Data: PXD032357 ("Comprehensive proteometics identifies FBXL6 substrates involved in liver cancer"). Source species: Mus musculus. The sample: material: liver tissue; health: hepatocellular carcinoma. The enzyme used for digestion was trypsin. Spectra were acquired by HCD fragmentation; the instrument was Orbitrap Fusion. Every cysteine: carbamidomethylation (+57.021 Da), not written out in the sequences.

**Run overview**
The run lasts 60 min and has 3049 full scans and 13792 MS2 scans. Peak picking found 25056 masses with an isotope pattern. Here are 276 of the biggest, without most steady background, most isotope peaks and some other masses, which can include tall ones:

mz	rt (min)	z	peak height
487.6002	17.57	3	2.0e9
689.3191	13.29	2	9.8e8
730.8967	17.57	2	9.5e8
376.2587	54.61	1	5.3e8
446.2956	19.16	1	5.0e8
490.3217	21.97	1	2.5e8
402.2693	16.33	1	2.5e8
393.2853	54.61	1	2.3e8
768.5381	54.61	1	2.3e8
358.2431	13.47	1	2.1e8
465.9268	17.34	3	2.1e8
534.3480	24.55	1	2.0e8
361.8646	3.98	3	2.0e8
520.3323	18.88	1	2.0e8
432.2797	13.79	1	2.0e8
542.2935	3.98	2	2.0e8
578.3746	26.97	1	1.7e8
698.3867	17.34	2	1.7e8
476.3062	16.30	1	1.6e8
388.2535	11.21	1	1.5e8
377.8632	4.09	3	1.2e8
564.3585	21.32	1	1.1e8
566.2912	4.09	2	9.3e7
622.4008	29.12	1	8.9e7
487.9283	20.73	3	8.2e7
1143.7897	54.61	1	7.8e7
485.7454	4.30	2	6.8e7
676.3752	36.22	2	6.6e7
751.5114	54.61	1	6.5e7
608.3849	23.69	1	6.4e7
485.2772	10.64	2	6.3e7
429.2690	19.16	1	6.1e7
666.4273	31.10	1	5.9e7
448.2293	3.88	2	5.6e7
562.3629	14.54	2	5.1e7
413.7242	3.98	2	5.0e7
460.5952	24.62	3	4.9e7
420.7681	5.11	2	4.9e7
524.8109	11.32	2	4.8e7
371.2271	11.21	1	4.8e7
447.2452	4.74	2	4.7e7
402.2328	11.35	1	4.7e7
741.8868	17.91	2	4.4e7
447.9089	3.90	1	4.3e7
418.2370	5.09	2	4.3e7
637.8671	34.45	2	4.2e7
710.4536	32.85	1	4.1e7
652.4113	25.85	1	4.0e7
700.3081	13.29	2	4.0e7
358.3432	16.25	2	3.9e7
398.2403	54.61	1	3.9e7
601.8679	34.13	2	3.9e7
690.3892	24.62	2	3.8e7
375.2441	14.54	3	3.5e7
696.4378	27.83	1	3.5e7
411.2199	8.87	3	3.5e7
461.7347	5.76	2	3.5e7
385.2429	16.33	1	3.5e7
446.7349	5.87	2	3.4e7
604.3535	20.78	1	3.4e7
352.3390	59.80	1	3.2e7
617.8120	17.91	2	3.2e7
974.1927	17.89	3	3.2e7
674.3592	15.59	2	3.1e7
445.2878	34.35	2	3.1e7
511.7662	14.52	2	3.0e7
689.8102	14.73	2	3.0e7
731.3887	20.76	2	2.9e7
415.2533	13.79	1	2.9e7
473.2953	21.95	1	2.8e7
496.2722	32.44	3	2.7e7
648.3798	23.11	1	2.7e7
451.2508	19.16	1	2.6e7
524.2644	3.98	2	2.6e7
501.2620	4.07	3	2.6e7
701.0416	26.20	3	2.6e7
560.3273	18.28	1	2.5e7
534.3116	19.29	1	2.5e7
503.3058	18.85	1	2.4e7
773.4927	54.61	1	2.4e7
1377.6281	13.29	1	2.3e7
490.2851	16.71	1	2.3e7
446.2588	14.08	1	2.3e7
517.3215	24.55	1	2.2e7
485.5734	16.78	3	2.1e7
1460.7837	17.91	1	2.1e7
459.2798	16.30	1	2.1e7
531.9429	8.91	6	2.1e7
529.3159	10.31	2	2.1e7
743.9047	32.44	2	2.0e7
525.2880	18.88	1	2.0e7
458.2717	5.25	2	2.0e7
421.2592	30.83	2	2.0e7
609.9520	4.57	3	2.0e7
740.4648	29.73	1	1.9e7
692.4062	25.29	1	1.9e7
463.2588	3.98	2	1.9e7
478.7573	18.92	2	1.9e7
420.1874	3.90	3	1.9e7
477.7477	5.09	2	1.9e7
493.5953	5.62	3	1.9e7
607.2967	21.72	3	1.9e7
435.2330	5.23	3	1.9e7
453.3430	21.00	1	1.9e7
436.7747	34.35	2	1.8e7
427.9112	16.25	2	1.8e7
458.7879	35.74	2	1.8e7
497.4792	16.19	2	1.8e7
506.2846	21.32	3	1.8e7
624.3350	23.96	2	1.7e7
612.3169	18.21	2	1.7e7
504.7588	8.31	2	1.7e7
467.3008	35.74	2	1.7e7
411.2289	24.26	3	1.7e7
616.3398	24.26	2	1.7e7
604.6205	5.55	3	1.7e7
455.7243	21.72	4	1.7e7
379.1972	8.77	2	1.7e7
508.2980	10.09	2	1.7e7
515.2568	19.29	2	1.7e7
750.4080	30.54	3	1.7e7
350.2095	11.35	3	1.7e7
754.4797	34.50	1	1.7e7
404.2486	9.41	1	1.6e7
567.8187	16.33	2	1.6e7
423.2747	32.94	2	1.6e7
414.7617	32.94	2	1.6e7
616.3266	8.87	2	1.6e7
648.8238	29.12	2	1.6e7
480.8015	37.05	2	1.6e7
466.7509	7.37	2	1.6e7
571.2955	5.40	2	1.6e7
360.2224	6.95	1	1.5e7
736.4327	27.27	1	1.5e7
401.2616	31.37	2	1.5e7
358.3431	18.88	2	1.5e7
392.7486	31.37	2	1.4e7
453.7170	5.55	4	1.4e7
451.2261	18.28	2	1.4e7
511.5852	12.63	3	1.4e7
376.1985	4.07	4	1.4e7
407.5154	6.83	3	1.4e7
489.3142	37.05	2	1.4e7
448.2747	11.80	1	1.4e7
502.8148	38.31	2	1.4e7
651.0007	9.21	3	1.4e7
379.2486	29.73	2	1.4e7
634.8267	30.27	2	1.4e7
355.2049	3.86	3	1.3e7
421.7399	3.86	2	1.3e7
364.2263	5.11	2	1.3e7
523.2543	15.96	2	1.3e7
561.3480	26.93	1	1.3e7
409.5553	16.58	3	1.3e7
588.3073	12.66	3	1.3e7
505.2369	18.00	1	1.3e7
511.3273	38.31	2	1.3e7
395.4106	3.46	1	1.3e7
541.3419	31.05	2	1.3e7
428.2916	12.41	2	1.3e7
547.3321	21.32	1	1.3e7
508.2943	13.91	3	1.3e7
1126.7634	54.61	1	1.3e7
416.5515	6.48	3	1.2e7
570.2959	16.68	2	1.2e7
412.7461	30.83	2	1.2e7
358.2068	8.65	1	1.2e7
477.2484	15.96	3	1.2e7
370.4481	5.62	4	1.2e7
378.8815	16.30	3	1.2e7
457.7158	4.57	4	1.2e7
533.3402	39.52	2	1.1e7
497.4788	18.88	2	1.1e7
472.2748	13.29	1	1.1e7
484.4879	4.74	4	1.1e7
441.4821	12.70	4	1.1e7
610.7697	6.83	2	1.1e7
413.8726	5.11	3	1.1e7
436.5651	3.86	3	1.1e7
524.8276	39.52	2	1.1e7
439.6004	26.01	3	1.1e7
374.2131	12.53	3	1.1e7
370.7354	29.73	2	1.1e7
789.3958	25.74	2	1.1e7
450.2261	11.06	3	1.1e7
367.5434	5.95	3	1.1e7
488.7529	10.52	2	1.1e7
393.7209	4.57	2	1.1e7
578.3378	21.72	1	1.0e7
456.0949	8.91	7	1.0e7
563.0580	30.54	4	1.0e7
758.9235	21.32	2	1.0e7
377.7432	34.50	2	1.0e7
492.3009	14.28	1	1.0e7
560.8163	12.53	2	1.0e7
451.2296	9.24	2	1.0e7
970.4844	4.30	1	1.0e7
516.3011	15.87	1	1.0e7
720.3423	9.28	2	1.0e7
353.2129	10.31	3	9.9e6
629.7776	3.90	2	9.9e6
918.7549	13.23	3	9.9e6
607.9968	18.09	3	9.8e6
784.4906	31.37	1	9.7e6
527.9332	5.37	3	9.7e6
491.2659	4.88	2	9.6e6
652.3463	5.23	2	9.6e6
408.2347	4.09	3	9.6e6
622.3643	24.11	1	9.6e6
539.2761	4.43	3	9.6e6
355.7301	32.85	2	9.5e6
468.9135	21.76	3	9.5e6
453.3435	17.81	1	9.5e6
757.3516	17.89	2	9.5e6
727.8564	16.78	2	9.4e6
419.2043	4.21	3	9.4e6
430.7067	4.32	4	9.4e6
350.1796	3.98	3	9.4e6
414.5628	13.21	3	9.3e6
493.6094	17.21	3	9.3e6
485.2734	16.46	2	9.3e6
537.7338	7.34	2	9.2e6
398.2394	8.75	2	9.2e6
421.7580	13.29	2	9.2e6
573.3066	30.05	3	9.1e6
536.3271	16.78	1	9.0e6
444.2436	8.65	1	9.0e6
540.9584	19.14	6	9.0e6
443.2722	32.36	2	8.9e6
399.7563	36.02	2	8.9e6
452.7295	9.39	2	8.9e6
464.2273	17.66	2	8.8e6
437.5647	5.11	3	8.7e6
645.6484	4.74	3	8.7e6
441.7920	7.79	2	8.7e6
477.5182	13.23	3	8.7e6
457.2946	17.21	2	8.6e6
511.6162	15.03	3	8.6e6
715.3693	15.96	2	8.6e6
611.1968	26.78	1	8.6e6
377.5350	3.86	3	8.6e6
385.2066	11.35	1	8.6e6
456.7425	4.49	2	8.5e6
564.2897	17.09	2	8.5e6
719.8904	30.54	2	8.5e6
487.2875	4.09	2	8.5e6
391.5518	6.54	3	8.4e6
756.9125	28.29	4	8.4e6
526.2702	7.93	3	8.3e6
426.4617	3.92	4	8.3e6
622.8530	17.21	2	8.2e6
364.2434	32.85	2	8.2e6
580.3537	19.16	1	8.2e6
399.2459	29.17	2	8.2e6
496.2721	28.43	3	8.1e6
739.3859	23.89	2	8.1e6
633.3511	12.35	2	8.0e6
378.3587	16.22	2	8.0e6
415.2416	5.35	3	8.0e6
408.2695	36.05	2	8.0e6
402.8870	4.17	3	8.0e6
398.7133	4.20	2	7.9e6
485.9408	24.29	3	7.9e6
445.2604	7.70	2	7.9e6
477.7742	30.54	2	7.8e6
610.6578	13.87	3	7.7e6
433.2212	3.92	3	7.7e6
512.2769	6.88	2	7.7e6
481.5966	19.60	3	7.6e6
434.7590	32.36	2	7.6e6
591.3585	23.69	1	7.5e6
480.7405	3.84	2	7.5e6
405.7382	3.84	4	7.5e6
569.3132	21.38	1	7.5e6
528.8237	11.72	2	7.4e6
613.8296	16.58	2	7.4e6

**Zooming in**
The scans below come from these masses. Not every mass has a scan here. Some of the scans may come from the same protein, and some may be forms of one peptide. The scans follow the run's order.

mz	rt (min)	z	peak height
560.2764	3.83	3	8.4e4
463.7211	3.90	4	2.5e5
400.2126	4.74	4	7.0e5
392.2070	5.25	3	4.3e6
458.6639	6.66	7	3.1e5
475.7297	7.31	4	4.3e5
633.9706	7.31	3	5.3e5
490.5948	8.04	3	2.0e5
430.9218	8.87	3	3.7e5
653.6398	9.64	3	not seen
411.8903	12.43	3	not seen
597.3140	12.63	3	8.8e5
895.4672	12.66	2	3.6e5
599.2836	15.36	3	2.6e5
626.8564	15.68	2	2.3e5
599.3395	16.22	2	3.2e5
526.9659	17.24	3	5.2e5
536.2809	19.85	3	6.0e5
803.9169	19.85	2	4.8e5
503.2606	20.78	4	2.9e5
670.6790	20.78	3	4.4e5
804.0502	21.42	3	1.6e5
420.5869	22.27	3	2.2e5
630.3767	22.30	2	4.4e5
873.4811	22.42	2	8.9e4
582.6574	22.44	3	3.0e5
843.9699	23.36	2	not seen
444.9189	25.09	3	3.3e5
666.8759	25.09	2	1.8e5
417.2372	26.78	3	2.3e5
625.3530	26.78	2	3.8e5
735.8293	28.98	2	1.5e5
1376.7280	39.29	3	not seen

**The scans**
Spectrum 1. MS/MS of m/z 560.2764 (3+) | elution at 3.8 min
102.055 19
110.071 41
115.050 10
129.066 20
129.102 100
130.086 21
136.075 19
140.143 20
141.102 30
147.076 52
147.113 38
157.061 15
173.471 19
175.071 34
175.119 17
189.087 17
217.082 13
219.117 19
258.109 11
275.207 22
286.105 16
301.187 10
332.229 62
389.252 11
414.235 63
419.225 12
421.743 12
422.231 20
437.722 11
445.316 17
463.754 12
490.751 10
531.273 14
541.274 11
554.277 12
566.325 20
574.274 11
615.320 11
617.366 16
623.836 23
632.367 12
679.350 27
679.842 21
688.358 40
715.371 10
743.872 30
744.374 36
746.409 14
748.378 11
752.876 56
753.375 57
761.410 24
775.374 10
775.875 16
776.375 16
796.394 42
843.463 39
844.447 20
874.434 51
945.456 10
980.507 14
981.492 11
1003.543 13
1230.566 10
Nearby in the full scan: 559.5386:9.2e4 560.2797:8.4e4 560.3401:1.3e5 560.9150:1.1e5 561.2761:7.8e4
Assignment: SSEEDKK(gg)EEEVKK (confidence 0.60) / SSEEDKKEEEVK(gg)K (confidence 0.35)
These differ only in where the modification sits.
Source protein: General vesicular transport factor p115 (Uso1, Q9Z1Z0)
Interpreted peaks (first sequence): 147.113 y1 | 275.207 y2 | 632.367 y5 | 761.410 y6 | 1003.543 y7 | 566.325 y8(2+) | 623.836 y9(2+) | 688.358 y10(2+) | 752.876 y11(2+) | 796.394 y12(2+) | 175.071 b2 | 129.102 y1-18 | 130.086 y1-17 | 744.374 y6-17 | 615.320 y9-17(2+) | 679.350 y10-18(2+) | 679.842 y10-17(2+) | 743.872 y11-18(2+) | 157.061 b2-18 | 286.105 b3-18 | 147.076 a2 | 554.277 parent-18(3+) | 102.055 imm. E | 753.375 y11(2+) iso1

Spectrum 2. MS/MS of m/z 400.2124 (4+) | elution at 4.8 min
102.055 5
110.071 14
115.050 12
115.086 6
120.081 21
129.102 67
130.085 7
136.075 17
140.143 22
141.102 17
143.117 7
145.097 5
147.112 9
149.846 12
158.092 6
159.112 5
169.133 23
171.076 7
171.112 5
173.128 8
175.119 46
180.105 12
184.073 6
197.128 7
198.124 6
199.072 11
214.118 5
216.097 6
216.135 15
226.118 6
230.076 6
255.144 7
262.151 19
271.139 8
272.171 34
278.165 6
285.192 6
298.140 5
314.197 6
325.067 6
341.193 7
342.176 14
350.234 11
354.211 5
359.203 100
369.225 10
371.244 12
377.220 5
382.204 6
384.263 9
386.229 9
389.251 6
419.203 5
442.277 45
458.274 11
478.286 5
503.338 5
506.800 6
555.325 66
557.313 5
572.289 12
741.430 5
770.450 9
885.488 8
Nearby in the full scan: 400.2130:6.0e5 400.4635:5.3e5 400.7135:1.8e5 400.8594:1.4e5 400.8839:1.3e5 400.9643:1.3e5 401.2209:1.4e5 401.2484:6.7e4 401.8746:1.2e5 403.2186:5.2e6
Assignment: NEDNLK(gg)SKPVPSR (confidence 0.80) / NEDNLKSK(gg)PVPSR (confidence 0.20)
These differ only in where the modification sits.
Source protein: Protein FAM234A (Fam234a, Q8C0Z1)
Interpreted peaks (first sequence): 175.119 y1 | 262.151 y2 | 359.203 y3 | 180.105 y3(2+) | 458.274 y4 | 555.325 y5 | 278.165 y5(2+) | 770.450 y7 | 506.800 y8(2+) | 158.092 y1-17 | 341.193 y3-18 | 342.176 y3-17 | 377.220 y7-17(2+) | 216.097 a2 | 102.055 imm. E

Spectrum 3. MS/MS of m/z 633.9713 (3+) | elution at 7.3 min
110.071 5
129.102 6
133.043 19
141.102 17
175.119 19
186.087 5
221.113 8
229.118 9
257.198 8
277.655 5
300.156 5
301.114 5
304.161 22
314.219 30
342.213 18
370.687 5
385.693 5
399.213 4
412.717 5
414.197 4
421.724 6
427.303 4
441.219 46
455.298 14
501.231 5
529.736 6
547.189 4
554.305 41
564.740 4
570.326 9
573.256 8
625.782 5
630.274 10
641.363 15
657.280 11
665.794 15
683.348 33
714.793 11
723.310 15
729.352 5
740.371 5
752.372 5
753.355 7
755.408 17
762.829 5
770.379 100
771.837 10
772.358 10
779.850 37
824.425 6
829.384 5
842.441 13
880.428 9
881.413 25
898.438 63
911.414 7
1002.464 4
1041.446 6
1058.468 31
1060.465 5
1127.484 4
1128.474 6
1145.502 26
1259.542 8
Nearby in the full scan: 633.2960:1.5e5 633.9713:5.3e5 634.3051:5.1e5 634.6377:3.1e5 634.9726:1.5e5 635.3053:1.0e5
Assignment: K(gg)VLDANSCQSELHER (confidence 0.99)
Source protein: Serine/threonine-protein kinase MARK2 (Mark2, Q05512)
Interpreted peaks: 175.119 y1 | 304.161 y2 | 441.219 y3 | 221.113 y3(2+) | 554.305 y4 | 277.655 y4(2+) | 683.348 y5 | 770.379 y6 | 385.693 y6(2+) | 898.438 y7 | 1058.468 y8 | 529.736 y8(2+) | 1145.502 y9 | 573.256 y9(2+) | 1259.542 y10 | 630.274 y10(2+) | 665.794 y11(2+) | 723.310 y12(2+) | 779.850 y13(2+) | 829.384 y14(2+) | 342.213 b2 | 455.298 b3 | 570.326 b4 | 641.363 b5 | 755.408 b6 | 842.441 b7 | 421.724 b7(2+) | 1002.464 b8 | 752.372 y6-18 | 753.355 y6-17 | 880.428 y7-18 | 881.413 y7-17 | 1041.446 y8-17 | 1127.484 y9-18 | 1128.474 y9-17 | 564.740 y9-17(2+) | 657.280 y11-17(2+) | 714.793 y12-17(2+) | 824.425 b7-18 | 412.717 b7-18(2+) | 314.219 a2 | 427.303 a3 | 186.087 int AN | 229.118 int LD | 300.156 int LDA | 301.114 int DAN | 414.197 int LDAN | 110.071 imm. H | 133.043 imm. C(cam)

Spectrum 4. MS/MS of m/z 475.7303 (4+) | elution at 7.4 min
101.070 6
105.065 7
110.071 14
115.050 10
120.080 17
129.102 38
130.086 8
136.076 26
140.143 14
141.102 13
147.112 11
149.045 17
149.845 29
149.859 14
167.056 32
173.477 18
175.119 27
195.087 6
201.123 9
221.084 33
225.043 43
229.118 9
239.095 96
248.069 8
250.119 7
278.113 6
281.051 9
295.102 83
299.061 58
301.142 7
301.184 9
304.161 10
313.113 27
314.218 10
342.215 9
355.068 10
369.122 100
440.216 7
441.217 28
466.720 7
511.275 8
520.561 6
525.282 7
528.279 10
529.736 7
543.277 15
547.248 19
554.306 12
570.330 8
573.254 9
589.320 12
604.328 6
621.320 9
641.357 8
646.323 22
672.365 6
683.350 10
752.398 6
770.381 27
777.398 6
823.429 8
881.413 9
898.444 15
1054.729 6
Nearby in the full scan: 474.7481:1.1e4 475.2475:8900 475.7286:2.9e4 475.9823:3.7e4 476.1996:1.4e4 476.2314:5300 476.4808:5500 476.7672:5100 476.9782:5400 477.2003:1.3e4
The same neutral mass as scan 3, at another charge and at about the same time. Shared peaks include scan 3's y2, y3, y4, y5, y6, y7, y8(2+) and y9(2+).
Assignment: K(gg)VLDANSCQSELHER (confidence 0.99)
Source protein: Serine/threonine-protein kinase MARK2 (Mark2, Q05512)
Interpreted peaks: 175.119 y1 | 304.161 y2 | 441.217 y3 | 554.306 y4 | 683.350 y5 | 770.381 y6 | 898.444 y7 | 529.736 y8(2+) | 573.254 y9(2+) | 342.215 b2 | 570.330 b4 | 641.357 b5 | 881.413 y7-17 | 314.218 a2 | 101.070 imm. Q | 110.071 imm. H

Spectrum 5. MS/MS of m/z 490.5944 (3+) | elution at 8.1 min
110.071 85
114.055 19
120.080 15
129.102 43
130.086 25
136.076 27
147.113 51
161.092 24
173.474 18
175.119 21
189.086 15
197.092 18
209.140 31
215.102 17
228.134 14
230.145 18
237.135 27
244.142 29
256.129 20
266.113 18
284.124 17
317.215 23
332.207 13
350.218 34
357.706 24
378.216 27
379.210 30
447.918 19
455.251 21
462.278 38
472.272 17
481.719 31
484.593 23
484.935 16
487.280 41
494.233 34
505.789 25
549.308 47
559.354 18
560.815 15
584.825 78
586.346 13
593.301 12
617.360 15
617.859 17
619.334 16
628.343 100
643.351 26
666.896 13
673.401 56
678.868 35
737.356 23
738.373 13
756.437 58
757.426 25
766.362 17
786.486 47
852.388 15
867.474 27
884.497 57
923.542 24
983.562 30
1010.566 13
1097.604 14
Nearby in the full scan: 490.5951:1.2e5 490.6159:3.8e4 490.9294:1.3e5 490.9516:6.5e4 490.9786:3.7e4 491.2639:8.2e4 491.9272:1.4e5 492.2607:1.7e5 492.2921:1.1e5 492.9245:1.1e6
Assignment: (ac)-ATSASSHLNK(gg)GIK (confidence 0.99)
Source protein: Glutamine synthetase (Glul, P15105)
Interpreted peaks: 147.113 y1 | 317.215 y3 | 559.354 y4 | 673.401 y5 | 786.486 y6 | 923.542 y7 | 462.278 y7(2+) | 1010.566 y8 | 505.789 y8(2+) | 1097.604 y9 | 549.308 y9(2+) | 584.825 y10(2+) | 628.343 y11(2+) | 678.868 y12(2+) | 114.055 b1 | 215.102 b2 | 129.102 y1-18 | 130.086 y1-17 | 619.334 y11-18(2+) | 197.092 b2-18 | 284.124 b3-18 | 484.593 parent-18(3+) | 161.092 int TS-28 | 189.086 int TS | 228.134 int LN | 110.071 imm. H

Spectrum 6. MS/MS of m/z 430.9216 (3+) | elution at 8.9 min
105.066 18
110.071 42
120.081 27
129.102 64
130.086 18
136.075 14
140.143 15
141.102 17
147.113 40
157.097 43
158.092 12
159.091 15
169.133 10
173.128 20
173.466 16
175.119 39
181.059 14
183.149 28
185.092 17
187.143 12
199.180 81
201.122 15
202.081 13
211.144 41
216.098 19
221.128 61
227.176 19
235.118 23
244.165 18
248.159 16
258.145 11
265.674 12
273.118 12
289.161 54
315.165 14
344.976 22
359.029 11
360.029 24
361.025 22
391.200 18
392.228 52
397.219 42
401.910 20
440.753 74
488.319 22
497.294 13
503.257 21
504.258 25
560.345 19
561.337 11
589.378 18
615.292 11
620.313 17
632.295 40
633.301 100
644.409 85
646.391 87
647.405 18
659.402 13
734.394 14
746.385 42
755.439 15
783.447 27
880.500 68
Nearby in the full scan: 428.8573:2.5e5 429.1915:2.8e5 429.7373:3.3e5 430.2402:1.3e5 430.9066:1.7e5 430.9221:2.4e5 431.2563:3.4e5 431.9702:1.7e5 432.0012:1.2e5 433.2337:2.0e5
Assignment: SPLIPHGSK(gg)LK (confidence 0.99)
Source protein: 1,4-alpha-glucan-branching enzyme (Gbe1, Q9D6Y9)
Interpreted peaks: 147.113 y1 | 646.391 y5 | 783.447 y6 | 392.228 y6(2+) | 880.500 y7 | 440.753 y7(2+) | 497.294 y8(2+) | 401.910 y10(3+) | 185.092 b2 | 129.102 y1-18 | 130.086 y1-17 | 157.097 a2 | 734.394 int PHGSK(gg)L | 110.071 imm. H

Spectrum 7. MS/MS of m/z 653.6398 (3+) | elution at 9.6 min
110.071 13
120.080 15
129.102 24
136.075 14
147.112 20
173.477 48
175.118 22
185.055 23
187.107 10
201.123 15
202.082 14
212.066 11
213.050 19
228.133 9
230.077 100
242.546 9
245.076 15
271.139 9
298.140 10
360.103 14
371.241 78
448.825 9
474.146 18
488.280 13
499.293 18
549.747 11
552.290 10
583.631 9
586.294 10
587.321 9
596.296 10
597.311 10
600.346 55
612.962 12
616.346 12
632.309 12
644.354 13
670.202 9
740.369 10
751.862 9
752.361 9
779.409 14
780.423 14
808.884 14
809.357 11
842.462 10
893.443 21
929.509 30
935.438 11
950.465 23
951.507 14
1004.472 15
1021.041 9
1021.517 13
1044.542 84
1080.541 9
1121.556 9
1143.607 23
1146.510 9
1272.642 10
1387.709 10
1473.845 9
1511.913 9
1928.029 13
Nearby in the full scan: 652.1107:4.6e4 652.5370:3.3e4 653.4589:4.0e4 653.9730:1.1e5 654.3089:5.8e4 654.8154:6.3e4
Assignment: DNLNDDEVDSK(gg)TQPVR (confidence 0.99)
Source protein: Tyrosine-protein kinase Lyn (Lyn, P25911)
Interpreted peaks: 175.118 y1 | 371.241 y3 | 499.293 y4 | 600.346 y5 | 929.509 y7 | 1044.542 y8 | 1143.607 y9 | 1272.642 y10 | 1387.709 y11 | 751.862 y12(2+) | 808.884 y13(2+) | 230.077 b2 | 212.066 b2-18 | 213.050 b2-17 | 202.082 a2 | 228.133 int NL | 245.076 int DE | 360.103 int DDE | 474.146 int NDDE | 752.361 y12(2+) iso1

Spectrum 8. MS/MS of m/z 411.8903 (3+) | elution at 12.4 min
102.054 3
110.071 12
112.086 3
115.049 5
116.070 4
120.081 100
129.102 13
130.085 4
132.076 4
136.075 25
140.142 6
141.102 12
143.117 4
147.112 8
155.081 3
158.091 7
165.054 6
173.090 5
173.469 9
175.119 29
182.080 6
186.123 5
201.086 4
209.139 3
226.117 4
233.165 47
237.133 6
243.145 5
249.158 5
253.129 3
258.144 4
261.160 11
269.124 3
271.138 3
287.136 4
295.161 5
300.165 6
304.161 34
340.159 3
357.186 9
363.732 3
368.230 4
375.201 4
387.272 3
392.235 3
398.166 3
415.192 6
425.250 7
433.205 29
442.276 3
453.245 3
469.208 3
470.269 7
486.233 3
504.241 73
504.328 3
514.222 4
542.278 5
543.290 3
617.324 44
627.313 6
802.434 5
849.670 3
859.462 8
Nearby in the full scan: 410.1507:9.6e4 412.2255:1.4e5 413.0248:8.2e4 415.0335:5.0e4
Assignment: FLNK(gg)LAEER (confidence 0.99)
Source protein: Matrin-3 (Matr3, Q8K310)
Interpreted peaks: 175.119 y1 | 304.161 y2 | 433.205 y3 | 504.241 y4 | 617.324 y5 | 859.462 y6 | 261.160 b2 | 375.201 b3 | 158.091 y1-17 | 287.136 y2-17 | 415.192 y3-18 | 486.233 y4-18 | 300.165 b4-18(2+) | 233.165 a2 | 173.090 int AE-28 | 201.086 int AE | 357.186 int NK(gg) | 470.269 int LNK(gg) | 102.054 imm. E | 112.086 imm. R-17 | 120.081 imm. F

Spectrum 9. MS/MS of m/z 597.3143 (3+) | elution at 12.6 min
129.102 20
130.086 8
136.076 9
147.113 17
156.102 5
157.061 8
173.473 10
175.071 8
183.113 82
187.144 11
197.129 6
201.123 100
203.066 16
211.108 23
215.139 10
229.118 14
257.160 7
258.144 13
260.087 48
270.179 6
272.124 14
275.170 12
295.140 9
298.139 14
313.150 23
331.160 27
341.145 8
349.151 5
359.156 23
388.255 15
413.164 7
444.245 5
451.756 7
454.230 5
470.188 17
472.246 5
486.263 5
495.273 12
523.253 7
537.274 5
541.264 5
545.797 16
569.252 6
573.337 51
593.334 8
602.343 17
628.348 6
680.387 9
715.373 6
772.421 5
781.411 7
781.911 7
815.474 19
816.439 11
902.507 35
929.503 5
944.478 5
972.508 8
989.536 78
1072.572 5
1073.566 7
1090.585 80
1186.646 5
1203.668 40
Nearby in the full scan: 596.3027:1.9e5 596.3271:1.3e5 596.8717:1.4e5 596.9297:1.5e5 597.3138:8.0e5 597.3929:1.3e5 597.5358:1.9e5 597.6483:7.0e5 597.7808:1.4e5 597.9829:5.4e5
Assignment: EVSDGVLTSSK(gg)GQLQK (confidence 0.99)
Source protein: Perilipin-2 (Plin2, P43883)
Interpreted peaks: 147.113 y1 | 275.170 y2 | 388.255 y3 | 573.337 y5 | 815.474 y6 | 902.507 y7 | 451.756 y7(2+) | 989.536 y8 | 495.273 y8(2+) | 1090.585 y9 | 545.797 y9(2+) | 1203.668 y10 | 602.343 y10(2+) | 680.387 y12(2+) | 781.411 y14(2+) | 229.118 b2 | 129.102 y1-18 | 130.086 y1-17 | 257.160 y2-18 | 258.144 y2-17 | 972.508 y8-17 | 486.263 y8-18(2+) | 1072.572 y9-18 | 1073.566 y9-17 | 1186.646 y10-17 | 593.334 y10-18(2+) | 211.108 b2-18 | 298.139 b3-18 | 413.164 b4-18 | 470.188 b5-18 | 569.252 b6-18 | 201.123 a2 | 157.061 int SS-18 | 175.071 int SS | 187.144 int LT-28 | 197.129 int LT-18 | 203.066 int SD | 215.139 int LT | 260.087 int SDG | 270.179 int GVL | 272.124 int DGV | 359.156 int VSDG | 781.911 y14(2+) iso1

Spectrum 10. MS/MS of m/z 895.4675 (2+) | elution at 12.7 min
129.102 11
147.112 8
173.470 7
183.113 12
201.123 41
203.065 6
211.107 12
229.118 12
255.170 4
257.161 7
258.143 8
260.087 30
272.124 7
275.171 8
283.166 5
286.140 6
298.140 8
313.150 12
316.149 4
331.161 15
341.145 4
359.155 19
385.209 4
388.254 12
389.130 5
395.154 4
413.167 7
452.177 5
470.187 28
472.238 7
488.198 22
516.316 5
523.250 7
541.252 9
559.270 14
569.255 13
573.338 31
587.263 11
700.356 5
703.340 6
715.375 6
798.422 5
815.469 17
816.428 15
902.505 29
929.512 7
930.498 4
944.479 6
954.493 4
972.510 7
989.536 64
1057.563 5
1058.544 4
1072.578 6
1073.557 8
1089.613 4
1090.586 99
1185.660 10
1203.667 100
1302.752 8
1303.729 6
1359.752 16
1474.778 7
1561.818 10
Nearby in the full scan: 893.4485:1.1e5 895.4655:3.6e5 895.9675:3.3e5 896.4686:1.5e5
Same neutral mass as scan 9, at another charge and at about the same time. Recurring here: that scan's y2, y3, y5, y6, y7, y8, y9 and y10.
Assignment: EVSDGVLTSSK(gg)GQLQK (confidence 0.99)
Source protein: Perilipin-2 (Plin2, P43883)
Interpreted peaks: 147.112 y1 | 275.171 y2 | 388.254 y3 | 516.316 y4 | 573.338 y5 | 815.469 y6 | 902.505 y7 | 989.536 y8 | 1090.586 y9 | 1203.667 y10 | 1302.752 y11 | 1359.752 y12 | 1474.778 y13 | 1561.818 y14 | 229.118 b2 | 316.149 b3 | 488.198 b5 | 587.263 b6 | 700.356 b7 | 129.102 y1-18 | 257.161 y2-18 | 258.143 y2-17 | 972.510 y8-17 | 1072.578 y9-18 | 1073.557 y9-17 | 1185.660 y10-18 | 211.107 b2-18 | 298.140 b3-18 | 413.167 b4-18 | 470.187 b5-18 | 569.255 b6-18 | 201.123 a2 | 559.270 a6 | 203.065 int SD | 260.087 int SDG | 272.124 int DGV | 359.155 int VSDG | 385.209 int DGVL

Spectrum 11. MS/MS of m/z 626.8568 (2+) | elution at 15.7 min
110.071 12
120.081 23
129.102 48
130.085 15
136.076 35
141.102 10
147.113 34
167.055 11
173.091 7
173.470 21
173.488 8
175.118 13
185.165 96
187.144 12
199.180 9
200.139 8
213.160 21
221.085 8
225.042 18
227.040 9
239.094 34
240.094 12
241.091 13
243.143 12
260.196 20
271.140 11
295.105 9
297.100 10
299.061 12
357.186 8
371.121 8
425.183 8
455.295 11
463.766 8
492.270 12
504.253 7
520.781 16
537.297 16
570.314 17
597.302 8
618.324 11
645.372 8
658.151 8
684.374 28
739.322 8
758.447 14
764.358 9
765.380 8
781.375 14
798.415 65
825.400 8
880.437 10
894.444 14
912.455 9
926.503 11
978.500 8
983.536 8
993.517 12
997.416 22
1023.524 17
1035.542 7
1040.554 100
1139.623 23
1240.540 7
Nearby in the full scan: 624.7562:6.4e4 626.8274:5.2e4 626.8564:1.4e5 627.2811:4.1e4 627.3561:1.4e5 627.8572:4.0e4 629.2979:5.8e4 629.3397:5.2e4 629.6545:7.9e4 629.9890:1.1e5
Assignment: IVK(gg)NFNYLK (confidence 0.99)
Source protein: Cytochrome P450 2C29 (Cyp2c29, Q64458)
Interpreted peaks: 147.113 y1 | 260.196 y2 | 684.374 y5 | 798.415 y6 | 1040.554 y7 | 520.781 y7(2+) | 1139.623 y8 | 570.314 y8(2+) | 213.160 b2 | 455.295 b3 | 993.517 b7 | 129.102 y1-18 | 130.085 y1-17 | 1023.524 y7-17 | 185.165 a2 | 357.186 int K(gg)N | 425.183 int FNY | 504.253 int K(gg)NF | 120.081 imm. F | 136.076 imm. Y

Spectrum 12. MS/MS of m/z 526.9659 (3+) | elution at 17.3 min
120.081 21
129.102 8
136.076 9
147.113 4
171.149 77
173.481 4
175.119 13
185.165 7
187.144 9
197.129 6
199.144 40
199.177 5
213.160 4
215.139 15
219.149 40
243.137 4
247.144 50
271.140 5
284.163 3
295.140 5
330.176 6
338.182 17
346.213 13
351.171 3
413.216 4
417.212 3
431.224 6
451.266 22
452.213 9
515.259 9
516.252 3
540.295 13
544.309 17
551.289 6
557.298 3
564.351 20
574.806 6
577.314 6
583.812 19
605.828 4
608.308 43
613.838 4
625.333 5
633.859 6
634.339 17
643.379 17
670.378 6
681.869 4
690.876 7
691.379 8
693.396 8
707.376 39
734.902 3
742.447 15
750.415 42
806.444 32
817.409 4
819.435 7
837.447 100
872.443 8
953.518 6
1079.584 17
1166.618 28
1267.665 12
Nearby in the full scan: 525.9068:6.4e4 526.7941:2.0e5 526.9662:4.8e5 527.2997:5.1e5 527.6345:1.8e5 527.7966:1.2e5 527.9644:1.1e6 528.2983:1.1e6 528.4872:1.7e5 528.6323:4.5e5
Assignment: VVITSK(gg)SGEILYR (confidence 0.99)
Source protein: 1,4-alpha-glucan-branching enzyme (Gbe1, Q9D6Y9)
Interpreted peaks: 175.119 y1 | 338.182 y2 | 451.266 y3 | 564.351 y4 | 693.396 y5 | 750.415 y6 | 837.447 y7 | 1079.584 y8 | 540.295 y8(2+) | 1166.618 y9 | 583.812 y9(2+) | 1267.665 y10 | 634.339 y10(2+) | 690.876 y11(2+) | 199.144 b2 | 742.447 b6 | 819.435 y7-18 | 574.806 y9-18(2+) | 625.333 y10-18(2+) | 681.869 y11-18(2+) | 171.149 a2 | 185.165 int VI-28 | 187.144 int IT-28 | 197.129 int IT-18 | 213.160 int VI | 215.139 int IT | 330.176 int SK(gg) | 413.216 int TSK(gg)-18 | 417.212 int SK(gg)S | 431.224 int TSK(gg) | 544.309 int ITSK(gg) | 136.076 imm. Y | 691.379 y11(2+) iso1

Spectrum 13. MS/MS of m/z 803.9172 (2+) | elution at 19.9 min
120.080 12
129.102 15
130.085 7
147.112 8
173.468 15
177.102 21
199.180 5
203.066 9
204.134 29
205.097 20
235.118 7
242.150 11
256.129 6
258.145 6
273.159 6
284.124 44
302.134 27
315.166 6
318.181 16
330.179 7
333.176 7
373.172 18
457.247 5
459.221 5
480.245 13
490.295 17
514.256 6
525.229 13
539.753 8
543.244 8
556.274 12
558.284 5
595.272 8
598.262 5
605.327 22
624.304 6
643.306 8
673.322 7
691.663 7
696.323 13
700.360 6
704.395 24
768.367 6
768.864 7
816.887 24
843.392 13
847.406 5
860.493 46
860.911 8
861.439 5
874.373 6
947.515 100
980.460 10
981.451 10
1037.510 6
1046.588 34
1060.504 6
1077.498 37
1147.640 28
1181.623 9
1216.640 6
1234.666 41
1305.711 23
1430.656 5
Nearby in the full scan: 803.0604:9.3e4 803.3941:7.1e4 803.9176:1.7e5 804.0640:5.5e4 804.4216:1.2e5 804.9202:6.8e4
Assignment: DSVASTVSGVVDK(gg)TK (confidence 0.99)
Source protein: Perilipin-2 (Plin2, P43883)
Interpreted peaks: 147.112 y1 | 490.295 y3 | 605.327 y4 | 704.395 y5 | 860.493 y7 | 947.515 y8 | 1046.588 y9 | 1147.640 y10 | 1234.666 y11 | 1305.711 y12 | 203.066 b2 | 302.134 b3 | 373.172 b4 | 129.102 y1-18 | 130.085 y1-17 | 1216.640 y11-18 | 284.124 b3-18 | 543.244 b6-18 | 258.145 int SVA | 459.221 int DK(gg)T

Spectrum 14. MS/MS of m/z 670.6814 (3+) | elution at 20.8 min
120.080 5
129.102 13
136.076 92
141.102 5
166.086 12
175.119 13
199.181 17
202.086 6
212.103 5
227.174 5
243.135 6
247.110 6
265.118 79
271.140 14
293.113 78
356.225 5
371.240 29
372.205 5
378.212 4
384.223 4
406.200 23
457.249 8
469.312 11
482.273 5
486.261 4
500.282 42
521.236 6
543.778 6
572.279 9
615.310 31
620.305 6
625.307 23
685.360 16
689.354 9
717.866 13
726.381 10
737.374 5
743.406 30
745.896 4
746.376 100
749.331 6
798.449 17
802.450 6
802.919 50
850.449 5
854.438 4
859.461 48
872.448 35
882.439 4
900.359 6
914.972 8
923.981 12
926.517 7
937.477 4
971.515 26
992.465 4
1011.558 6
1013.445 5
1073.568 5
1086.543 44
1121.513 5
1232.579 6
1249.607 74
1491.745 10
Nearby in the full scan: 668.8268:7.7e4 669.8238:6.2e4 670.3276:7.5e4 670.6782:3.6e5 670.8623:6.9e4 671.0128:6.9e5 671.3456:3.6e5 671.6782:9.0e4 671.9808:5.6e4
Assignment: YELIK(gg)YDVEKDEPVR (confidence 0.90)
Source protein: Long-chain fatty acid transport protein 2 (Slc27a2, O35488)
Interpreted peaks: 175.119 y1 | 371.240 y3 | 500.282 y4 | 615.310 y5 | 743.406 y6 | 372.205 y6(2+) | 872.448 y7 | 971.515 y8 | 486.261 y8(2+) | 1086.543 y9 | 543.778 y9(2+) | 1249.607 y10 | 625.307 y10(2+) | 1491.745 y11 | 746.376 y11(2+) | 802.919 y12(2+) | 859.461 y13(2+) | 923.981 y14(2+) | 293.113 b2 | 406.200 b3 | 482.273 y4-18 | 726.381 y6-17 | 854.438 y7-18 | 1232.579 y10-17 | 737.374 y11-18(2+) | 850.449 y13-18(2+) | 914.972 y14-18(2+) | 689.354 b10-18(2+) | 265.118 a2 | 199.181 int LI-28 | 227.174 int LI | 243.135 int EL | 469.312 int LIK(gg) | 521.236 int K(gg)YD | 620.305 int K(gg)YDV | 136.076 imm. Y

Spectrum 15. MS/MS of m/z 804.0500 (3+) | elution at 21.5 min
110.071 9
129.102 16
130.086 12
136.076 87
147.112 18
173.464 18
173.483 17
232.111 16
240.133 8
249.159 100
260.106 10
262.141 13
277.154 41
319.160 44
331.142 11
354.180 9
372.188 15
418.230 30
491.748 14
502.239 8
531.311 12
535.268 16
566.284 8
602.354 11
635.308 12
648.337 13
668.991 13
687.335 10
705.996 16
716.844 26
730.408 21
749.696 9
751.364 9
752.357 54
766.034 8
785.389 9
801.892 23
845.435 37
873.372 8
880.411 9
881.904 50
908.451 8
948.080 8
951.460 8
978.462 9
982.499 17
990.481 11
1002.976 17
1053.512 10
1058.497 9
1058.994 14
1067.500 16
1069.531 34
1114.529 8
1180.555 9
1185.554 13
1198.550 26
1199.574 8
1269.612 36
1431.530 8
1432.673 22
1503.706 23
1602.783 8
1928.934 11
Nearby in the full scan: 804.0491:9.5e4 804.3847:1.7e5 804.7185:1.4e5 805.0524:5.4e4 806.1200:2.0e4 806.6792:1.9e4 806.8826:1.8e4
Assignment: YLEK(gg)CVAYAESHDQALVGDK (confidence 0.99)
Source protein: 1,4-alpha-glucan-branching enzyme (Gbe1, Q9D6Y9)
Interpreted peaks: 147.112 y1 | 262.141 y2 | 319.160 y3 | 418.230 y4 | 531.311 y5 | 602.354 y6 | 730.408 y7 | 845.435 y8 | 982.499 y9 | 491.748 y9(2+) | 1069.531 y10 | 535.268 y10(2+) | 1198.550 y11 | 1269.612 y12 | 635.308 y12(2+) | 1432.673 y13 | 716.844 y13(2+) | 1503.706 y14 | 752.357 y14(2+) | 1602.783 y15 | 801.892 y15(2+) | 881.904 y16(2+) | 1002.976 y17(2+) | 668.991 y17(3+) | 1067.500 y18(2+) | 749.696 y19(3+) | 277.154 b2 | 648.337 b4 | 978.462 b7 | 129.102 y1-18 | 130.086 y1-17 | 1180.555 y11-18 | 1058.497 y18-18(2+) | 1058.994 y18-17(2+) | 249.159 a2 | 232.111 int CV-28 | 260.106 int CV | 331.142 int CVA | 354.180 int EK(gg)-18 | 372.188 int EK(gg) | 110.071 imm. H | 136.076 imm. Y

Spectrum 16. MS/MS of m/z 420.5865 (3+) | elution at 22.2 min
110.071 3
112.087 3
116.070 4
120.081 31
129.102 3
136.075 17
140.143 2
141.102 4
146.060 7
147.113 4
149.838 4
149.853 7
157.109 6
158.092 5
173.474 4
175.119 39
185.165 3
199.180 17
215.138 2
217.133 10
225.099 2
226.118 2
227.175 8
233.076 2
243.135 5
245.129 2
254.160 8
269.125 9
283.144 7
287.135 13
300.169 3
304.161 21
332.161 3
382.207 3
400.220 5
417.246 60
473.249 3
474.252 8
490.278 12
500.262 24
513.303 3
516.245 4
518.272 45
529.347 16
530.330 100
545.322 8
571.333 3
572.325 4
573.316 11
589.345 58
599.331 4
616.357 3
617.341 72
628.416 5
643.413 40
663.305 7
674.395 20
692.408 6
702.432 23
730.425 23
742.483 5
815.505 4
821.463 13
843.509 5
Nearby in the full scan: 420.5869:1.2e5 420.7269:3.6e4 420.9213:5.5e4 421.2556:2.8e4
Assignment: RPYTVILIER (confidence 0.99)
Source protein: Ribosome maturation protein SBDS (Sbds, P70122)
Interpreted peaks: 175.119 y1 | 304.161 y2 | 417.246 y3 | 530.330 y4 | 643.413 y5 | 742.483 y6 | 254.160 b2 | 518.272 b4 | 617.341 b5 | 730.425 b6 | 843.509 b7 | 157.109 y1-18 | 158.092 y1-17 | 287.135 y2-17 | 400.220 y3-17 | 513.303 y4-17 | 500.262 b4-18 | 599.331 b5-18 | 300.169 b5-18(2+) | 490.278 a4 | 589.345 a5 | 702.432 a6 | 199.180 int IL-28 | 215.138 int IE-28 | 227.175 int IL | 243.135 int IE | 112.087 imm. R-17 | 136.075 imm. Y

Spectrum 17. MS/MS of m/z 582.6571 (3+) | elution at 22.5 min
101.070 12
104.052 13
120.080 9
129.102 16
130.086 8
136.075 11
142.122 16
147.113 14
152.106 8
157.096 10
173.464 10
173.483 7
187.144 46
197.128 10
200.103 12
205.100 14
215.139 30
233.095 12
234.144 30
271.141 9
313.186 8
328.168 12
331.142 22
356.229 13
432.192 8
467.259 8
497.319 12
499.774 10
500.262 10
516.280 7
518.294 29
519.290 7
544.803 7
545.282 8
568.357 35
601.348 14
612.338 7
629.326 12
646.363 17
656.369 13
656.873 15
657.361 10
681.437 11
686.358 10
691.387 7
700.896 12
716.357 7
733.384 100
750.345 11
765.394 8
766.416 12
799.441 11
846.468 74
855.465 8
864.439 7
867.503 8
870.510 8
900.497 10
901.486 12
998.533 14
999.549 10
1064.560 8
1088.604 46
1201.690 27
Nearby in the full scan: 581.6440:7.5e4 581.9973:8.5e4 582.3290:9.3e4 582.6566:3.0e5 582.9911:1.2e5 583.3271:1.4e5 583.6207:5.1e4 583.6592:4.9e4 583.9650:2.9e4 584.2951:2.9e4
Assignment: LTMAQLK(gg)ISQGNISK (confidence 0.99)
Source protein: Signal recognition particle subunit SRP72 (Srp72, F8VQC1)
Interpreted peaks: 147.113 y1 | 234.144 y2 | 518.294 y5 | 733.384 y7 | 846.468 y8 | 1088.604 y9 | 544.803 y9(2+) | 1201.690 y10 | 601.348 y10(2+) | 700.896 y12(2+) | 766.416 y13(2+) | 215.139 b2 | 900.497 b7 | 129.102 y1-18 | 130.086 y1-17 | 629.326 y6-17 | 716.357 y7-17 | 656.369 y11-18(2+) | 197.128 b2-18 | 328.168 b3-18 | 187.144 a2 | 200.103 int AQ | 205.100 int TM-28 | 233.095 int TM | 313.186 int AQL | 331.142 int MAQ | 356.229 int LK(gg) | 432.192 int TMAQ | 101.070 imm. Q | 104.052 imm. M | 656.873 y11-18(2+) iso1

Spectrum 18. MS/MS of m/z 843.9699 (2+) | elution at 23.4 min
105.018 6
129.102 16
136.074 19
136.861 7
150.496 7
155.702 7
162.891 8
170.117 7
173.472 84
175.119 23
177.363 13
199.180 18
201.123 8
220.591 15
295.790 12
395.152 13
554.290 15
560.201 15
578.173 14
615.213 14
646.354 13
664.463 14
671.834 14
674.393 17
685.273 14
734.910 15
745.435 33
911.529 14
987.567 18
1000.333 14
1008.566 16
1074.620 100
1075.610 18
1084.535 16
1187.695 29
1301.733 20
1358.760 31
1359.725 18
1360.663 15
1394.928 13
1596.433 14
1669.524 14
Assignment: ISQGNISK(gg)ACLILR (confidence 0.99)
Source protein: Signal recognition particle subunit SRP72 (Srp72, F8VQC1)
Interpreted peaks: 175.119 y1 | 674.393 y5 | 745.435 y6 | 987.567 y7 | 1074.620 y8 | 1187.695 y9 | 1301.733 y10 | 1358.760 y11 | 201.123 b2 | 734.910 y12-18(2+)

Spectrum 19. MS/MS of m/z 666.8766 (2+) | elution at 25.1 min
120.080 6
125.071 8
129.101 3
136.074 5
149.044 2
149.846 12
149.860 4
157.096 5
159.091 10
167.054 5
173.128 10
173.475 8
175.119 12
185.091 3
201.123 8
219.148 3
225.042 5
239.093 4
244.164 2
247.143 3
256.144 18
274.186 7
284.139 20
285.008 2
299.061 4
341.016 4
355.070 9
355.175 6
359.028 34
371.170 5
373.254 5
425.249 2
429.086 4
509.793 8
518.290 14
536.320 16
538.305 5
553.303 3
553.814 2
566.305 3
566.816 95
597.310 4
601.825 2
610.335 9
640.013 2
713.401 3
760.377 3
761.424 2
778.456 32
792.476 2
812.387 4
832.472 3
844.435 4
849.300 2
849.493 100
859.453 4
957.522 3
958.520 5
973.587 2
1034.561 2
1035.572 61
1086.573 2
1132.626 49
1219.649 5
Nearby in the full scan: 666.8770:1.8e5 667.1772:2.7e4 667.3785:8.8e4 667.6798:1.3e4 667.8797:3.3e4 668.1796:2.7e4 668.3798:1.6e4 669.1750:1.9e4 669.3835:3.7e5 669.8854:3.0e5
Assignment: ISPWAK(gg)YVVR (confidence 0.99)
Source protein: 1,4-alpha-glucan-branching enzyme (Gbe1, Q9D6Y9)
Interpreted peaks: 175.119 y1 | 274.186 y2 | 373.254 y3 | 536.320 y4 | 778.456 y5 | 849.493 y6 | 425.249 y6(2+) | 1035.572 y7 | 518.290 y7(2+) | 1132.626 y8 | 566.816 y8(2+) | 1219.649 y9 | 610.335 y9(2+) | 201.123 b2 | 761.424 y5-17 | 832.472 y6-17 | 601.825 y9-17(2+) | 173.128 a2 | 157.096 int SP-28 | 185.091 int SP | 256.144 int PW-28 | 284.139 int PW | 355.175 int PWA | 371.170 int SPW | 597.310 int PWAK(gg) | 760.377 int PWAK(gg)Y | 136.074 imm. Y | 159.091 imm. W

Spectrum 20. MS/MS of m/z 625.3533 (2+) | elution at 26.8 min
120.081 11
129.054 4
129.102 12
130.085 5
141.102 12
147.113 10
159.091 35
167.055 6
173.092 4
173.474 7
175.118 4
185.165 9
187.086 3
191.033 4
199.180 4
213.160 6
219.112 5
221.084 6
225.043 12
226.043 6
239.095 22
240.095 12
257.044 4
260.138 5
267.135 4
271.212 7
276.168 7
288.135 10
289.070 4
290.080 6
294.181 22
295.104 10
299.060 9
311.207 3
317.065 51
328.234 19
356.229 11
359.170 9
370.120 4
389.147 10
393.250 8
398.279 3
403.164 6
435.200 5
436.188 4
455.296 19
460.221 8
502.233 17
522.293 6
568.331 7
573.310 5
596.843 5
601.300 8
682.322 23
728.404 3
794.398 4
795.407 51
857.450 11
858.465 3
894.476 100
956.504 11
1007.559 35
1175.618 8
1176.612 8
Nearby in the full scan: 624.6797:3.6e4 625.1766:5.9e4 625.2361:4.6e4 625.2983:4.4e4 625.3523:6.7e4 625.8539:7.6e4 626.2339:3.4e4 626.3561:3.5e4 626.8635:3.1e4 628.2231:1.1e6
Assignment: NKLVLCEVFK (confidence 0.99)
Source protein: Glutamine synthetase (Glul, P15105)
Interpreted peaks: 147.113 y1 | 294.181 y2 | 393.250 y3 | 522.293 y4 | 682.322 y5 | 795.407 y6 | 894.476 y7 | 1007.559 y8 | 568.331 y9(2+) | 356.229 b3 | 455.296 b4 | 857.450 b7 | 129.102 y1-18 | 130.085 y1-17 | 276.168 y2-18 | 328.234 a3 | 185.165 int LV-28 | 213.160 int LV | 290.080 int CE | 389.147 int CEV | 403.164 int LCE | 502.233 int VLCE | 120.081 imm. F

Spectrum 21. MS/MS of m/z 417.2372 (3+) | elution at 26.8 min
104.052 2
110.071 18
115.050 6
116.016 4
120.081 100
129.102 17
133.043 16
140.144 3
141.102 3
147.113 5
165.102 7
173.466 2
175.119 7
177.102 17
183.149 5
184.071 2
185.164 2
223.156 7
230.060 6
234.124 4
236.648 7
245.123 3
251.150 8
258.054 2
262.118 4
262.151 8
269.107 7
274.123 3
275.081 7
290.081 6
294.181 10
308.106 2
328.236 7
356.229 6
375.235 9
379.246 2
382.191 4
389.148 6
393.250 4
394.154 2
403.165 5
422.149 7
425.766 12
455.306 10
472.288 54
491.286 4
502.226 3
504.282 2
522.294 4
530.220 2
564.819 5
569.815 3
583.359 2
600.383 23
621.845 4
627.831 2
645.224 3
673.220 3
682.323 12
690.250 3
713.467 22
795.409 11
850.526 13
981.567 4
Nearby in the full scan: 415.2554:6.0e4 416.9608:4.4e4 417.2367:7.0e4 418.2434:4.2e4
The same neutral mass as scan 20, in a different charge state and at about the same time. Shared peaks include scan 20's b3, y1, y2, y3, y4, y5 and y6.
Assignment: NKLVLCEVFK (confidence 0.99)
Source protein: Glutamine synthetase (Glul, P15105)
Interpreted peaks: 147.113 y1 | 294.181 y2 | 393.250 y3 | 522.294 y4 | 682.323 y5 | 795.409 y6 | 504.282 y8(2+) | 356.229 b3 | 129.102 y1-18 | 328.236 a3 | 389.148 int CEV | 403.165 int LCE | 120.081 imm. F | 133.043 imm. C(cam)
Apparently also in the isolation window: GGFCNFMHLKPISR, 4+, precursor 416.71. Ions: 115.050 b2 | 175.119 y1 | 262.118 b3 | 262.151 y2 | 375.235 y3 | 422.149 b4 | 472.288 y4 | 600.383 y5 | 713.467 y6 | 850.526 y7 | 981.567 y8

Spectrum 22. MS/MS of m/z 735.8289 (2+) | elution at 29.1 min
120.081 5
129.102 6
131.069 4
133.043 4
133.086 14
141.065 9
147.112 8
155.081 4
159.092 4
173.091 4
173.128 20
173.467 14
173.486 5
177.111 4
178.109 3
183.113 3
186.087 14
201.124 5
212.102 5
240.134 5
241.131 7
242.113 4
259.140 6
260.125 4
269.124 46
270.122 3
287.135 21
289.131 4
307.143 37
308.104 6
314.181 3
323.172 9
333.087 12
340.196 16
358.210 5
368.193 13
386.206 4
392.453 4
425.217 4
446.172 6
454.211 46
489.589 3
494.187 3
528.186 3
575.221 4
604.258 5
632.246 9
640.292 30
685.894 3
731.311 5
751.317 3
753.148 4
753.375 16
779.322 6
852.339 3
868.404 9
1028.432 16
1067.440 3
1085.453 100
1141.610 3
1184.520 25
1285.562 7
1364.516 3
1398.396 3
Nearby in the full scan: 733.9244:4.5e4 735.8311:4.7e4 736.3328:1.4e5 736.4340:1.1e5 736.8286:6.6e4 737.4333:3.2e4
Assignment: GGATVGCDLWFCK (confidence 0.99)
Source protein: PHD finger protein 11 (Phf11, A6H5X4)
Interpreted peaks: 147.112 y1 | 307.143 y2 | 454.211 y3 | 640.292 y4 | 753.375 y5 | 868.404 y6 | 1028.432 y7 | 1085.453 y8 | 1184.520 y9 | 1285.562 y10 | 186.087 b3 | 287.135 b4 | 386.206 b5 | 129.102 y1-18 | 289.131 y2-18 | 1067.440 y8-18 | 269.124 b4-18 | 368.193 b5-18 | 425.217 b6-18 | 259.140 a4 | 358.210 a5 | 155.081 int AT-18 | 173.091 int AT | 173.128 int TV-28 | 183.113 int TV-18 | 201.124 int TV | 308.104 int FC | 333.087 int GCD | 446.172 int GCDL | 494.187 int WFC | 120.081 imm. F | 133.043 imm. C(cam) | 159.092 imm. W

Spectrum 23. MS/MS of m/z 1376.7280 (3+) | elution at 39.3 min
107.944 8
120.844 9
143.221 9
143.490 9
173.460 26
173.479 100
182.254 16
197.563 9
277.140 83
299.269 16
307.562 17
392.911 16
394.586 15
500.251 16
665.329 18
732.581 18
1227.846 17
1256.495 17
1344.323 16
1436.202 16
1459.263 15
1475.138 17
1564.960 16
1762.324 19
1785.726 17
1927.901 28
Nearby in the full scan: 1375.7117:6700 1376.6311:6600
Assignment: unassigned

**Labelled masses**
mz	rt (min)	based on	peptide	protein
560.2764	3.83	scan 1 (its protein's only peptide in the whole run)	SSEEDKK(gg)EEEVKK (site uncertain)	Uso1 (rests on one peptide)
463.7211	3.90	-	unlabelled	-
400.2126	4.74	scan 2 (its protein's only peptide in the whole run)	NEDNLK(gg)SKPVPSR (site uncertain)	Fam234a (rests on one peptide)
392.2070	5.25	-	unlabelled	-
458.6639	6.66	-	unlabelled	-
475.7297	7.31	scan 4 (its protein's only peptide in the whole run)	K(gg)VLDANSCQSELHER	Mark2 (rests on one peptide)
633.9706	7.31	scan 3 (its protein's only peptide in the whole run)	K(gg)VLDANSCQSELHER	Mark2 (rests on one peptide)
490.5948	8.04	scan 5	(ac)-ATSASSHLNK(gg)GIK	Glul
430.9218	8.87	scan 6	SPLIPHGSK(gg)LK	Gbe1
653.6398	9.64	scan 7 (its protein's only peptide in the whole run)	DNLNDDEVDSK(gg)TQPVR	Lyn (rests on one peptide)
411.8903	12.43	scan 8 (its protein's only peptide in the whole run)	FLNK(gg)LAEER	Matr3 (rests on one peptide)
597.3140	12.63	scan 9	EVSDGVLTSSK(gg)GQLQK	Plin2
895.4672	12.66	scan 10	EVSDGVLTSSK(gg)GQLQK	Plin2
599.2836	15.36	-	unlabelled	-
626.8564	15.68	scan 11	IVK(gg)NFNYLK	Cyp2c29
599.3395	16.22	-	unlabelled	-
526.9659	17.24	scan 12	VVITSK(gg)SGEILYR	Gbe1
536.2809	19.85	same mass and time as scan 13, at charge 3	DSVASTVSGVVDK(gg)TK	Plin2
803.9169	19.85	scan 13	DSVASTVSGVVDK(gg)TK	Plin2
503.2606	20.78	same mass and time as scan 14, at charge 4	YELIK(gg)YDVEKDEPVR	Slc27a2
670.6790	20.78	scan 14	YELIK(gg)YDVEKDEPVR	Slc27a2
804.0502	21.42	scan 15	YLEK(gg)CVAYAESHDQALVGDK	Gbe1
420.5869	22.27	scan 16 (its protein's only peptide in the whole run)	RPYTVILIER	Sbds (rests on one peptide)
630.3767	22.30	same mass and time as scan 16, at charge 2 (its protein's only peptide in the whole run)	RPYTVILIER	Sbds (rests on one peptide)
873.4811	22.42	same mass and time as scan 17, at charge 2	LTMAQLK(gg)ISQGNISK	Srp72
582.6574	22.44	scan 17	LTMAQLK(gg)ISQGNISK	Srp72
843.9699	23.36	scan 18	ISQGNISK(gg)ACLILR	Srp72
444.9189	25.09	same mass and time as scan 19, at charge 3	ISPWAK(gg)YVVR	Gbe1
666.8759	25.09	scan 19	ISPWAK(gg)YVVR	Gbe1
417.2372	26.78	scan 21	NKLVLCEVFK	Glul
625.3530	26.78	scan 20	NKLVLCEVFK	Glul
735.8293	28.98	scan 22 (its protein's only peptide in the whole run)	GGATVGCDLWFCK	Phf11 (rests on one peptide)
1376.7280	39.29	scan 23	unlabelled	-

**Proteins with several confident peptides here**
- Scans 5, 20 and 21: 2 peptides of Glutamine synthetase (Glul, P15105). These scans cover residues 2-14 and 94-103 of its 373 residues.
- Scans 6, 12, 15 and 19: 4 peptides of 1,4-alpha-glucan-branching enzyme (Gbe1, Q9D6Y9). These scans cover residues 133-166 and 469-488 of its 702 residues.
- Scans 9, 10 and 13: 2 peptides of Perilipin-2 (Plin2, P43883). These scans cover residues 128-142 and 363-378 of its 425 residues.
- Scans 17 and 18: 2 peptides of Signal recognition particle subunit SRP72 (Srp72, F8VQC1). These scans cover residues 377-397 of its 671 residues.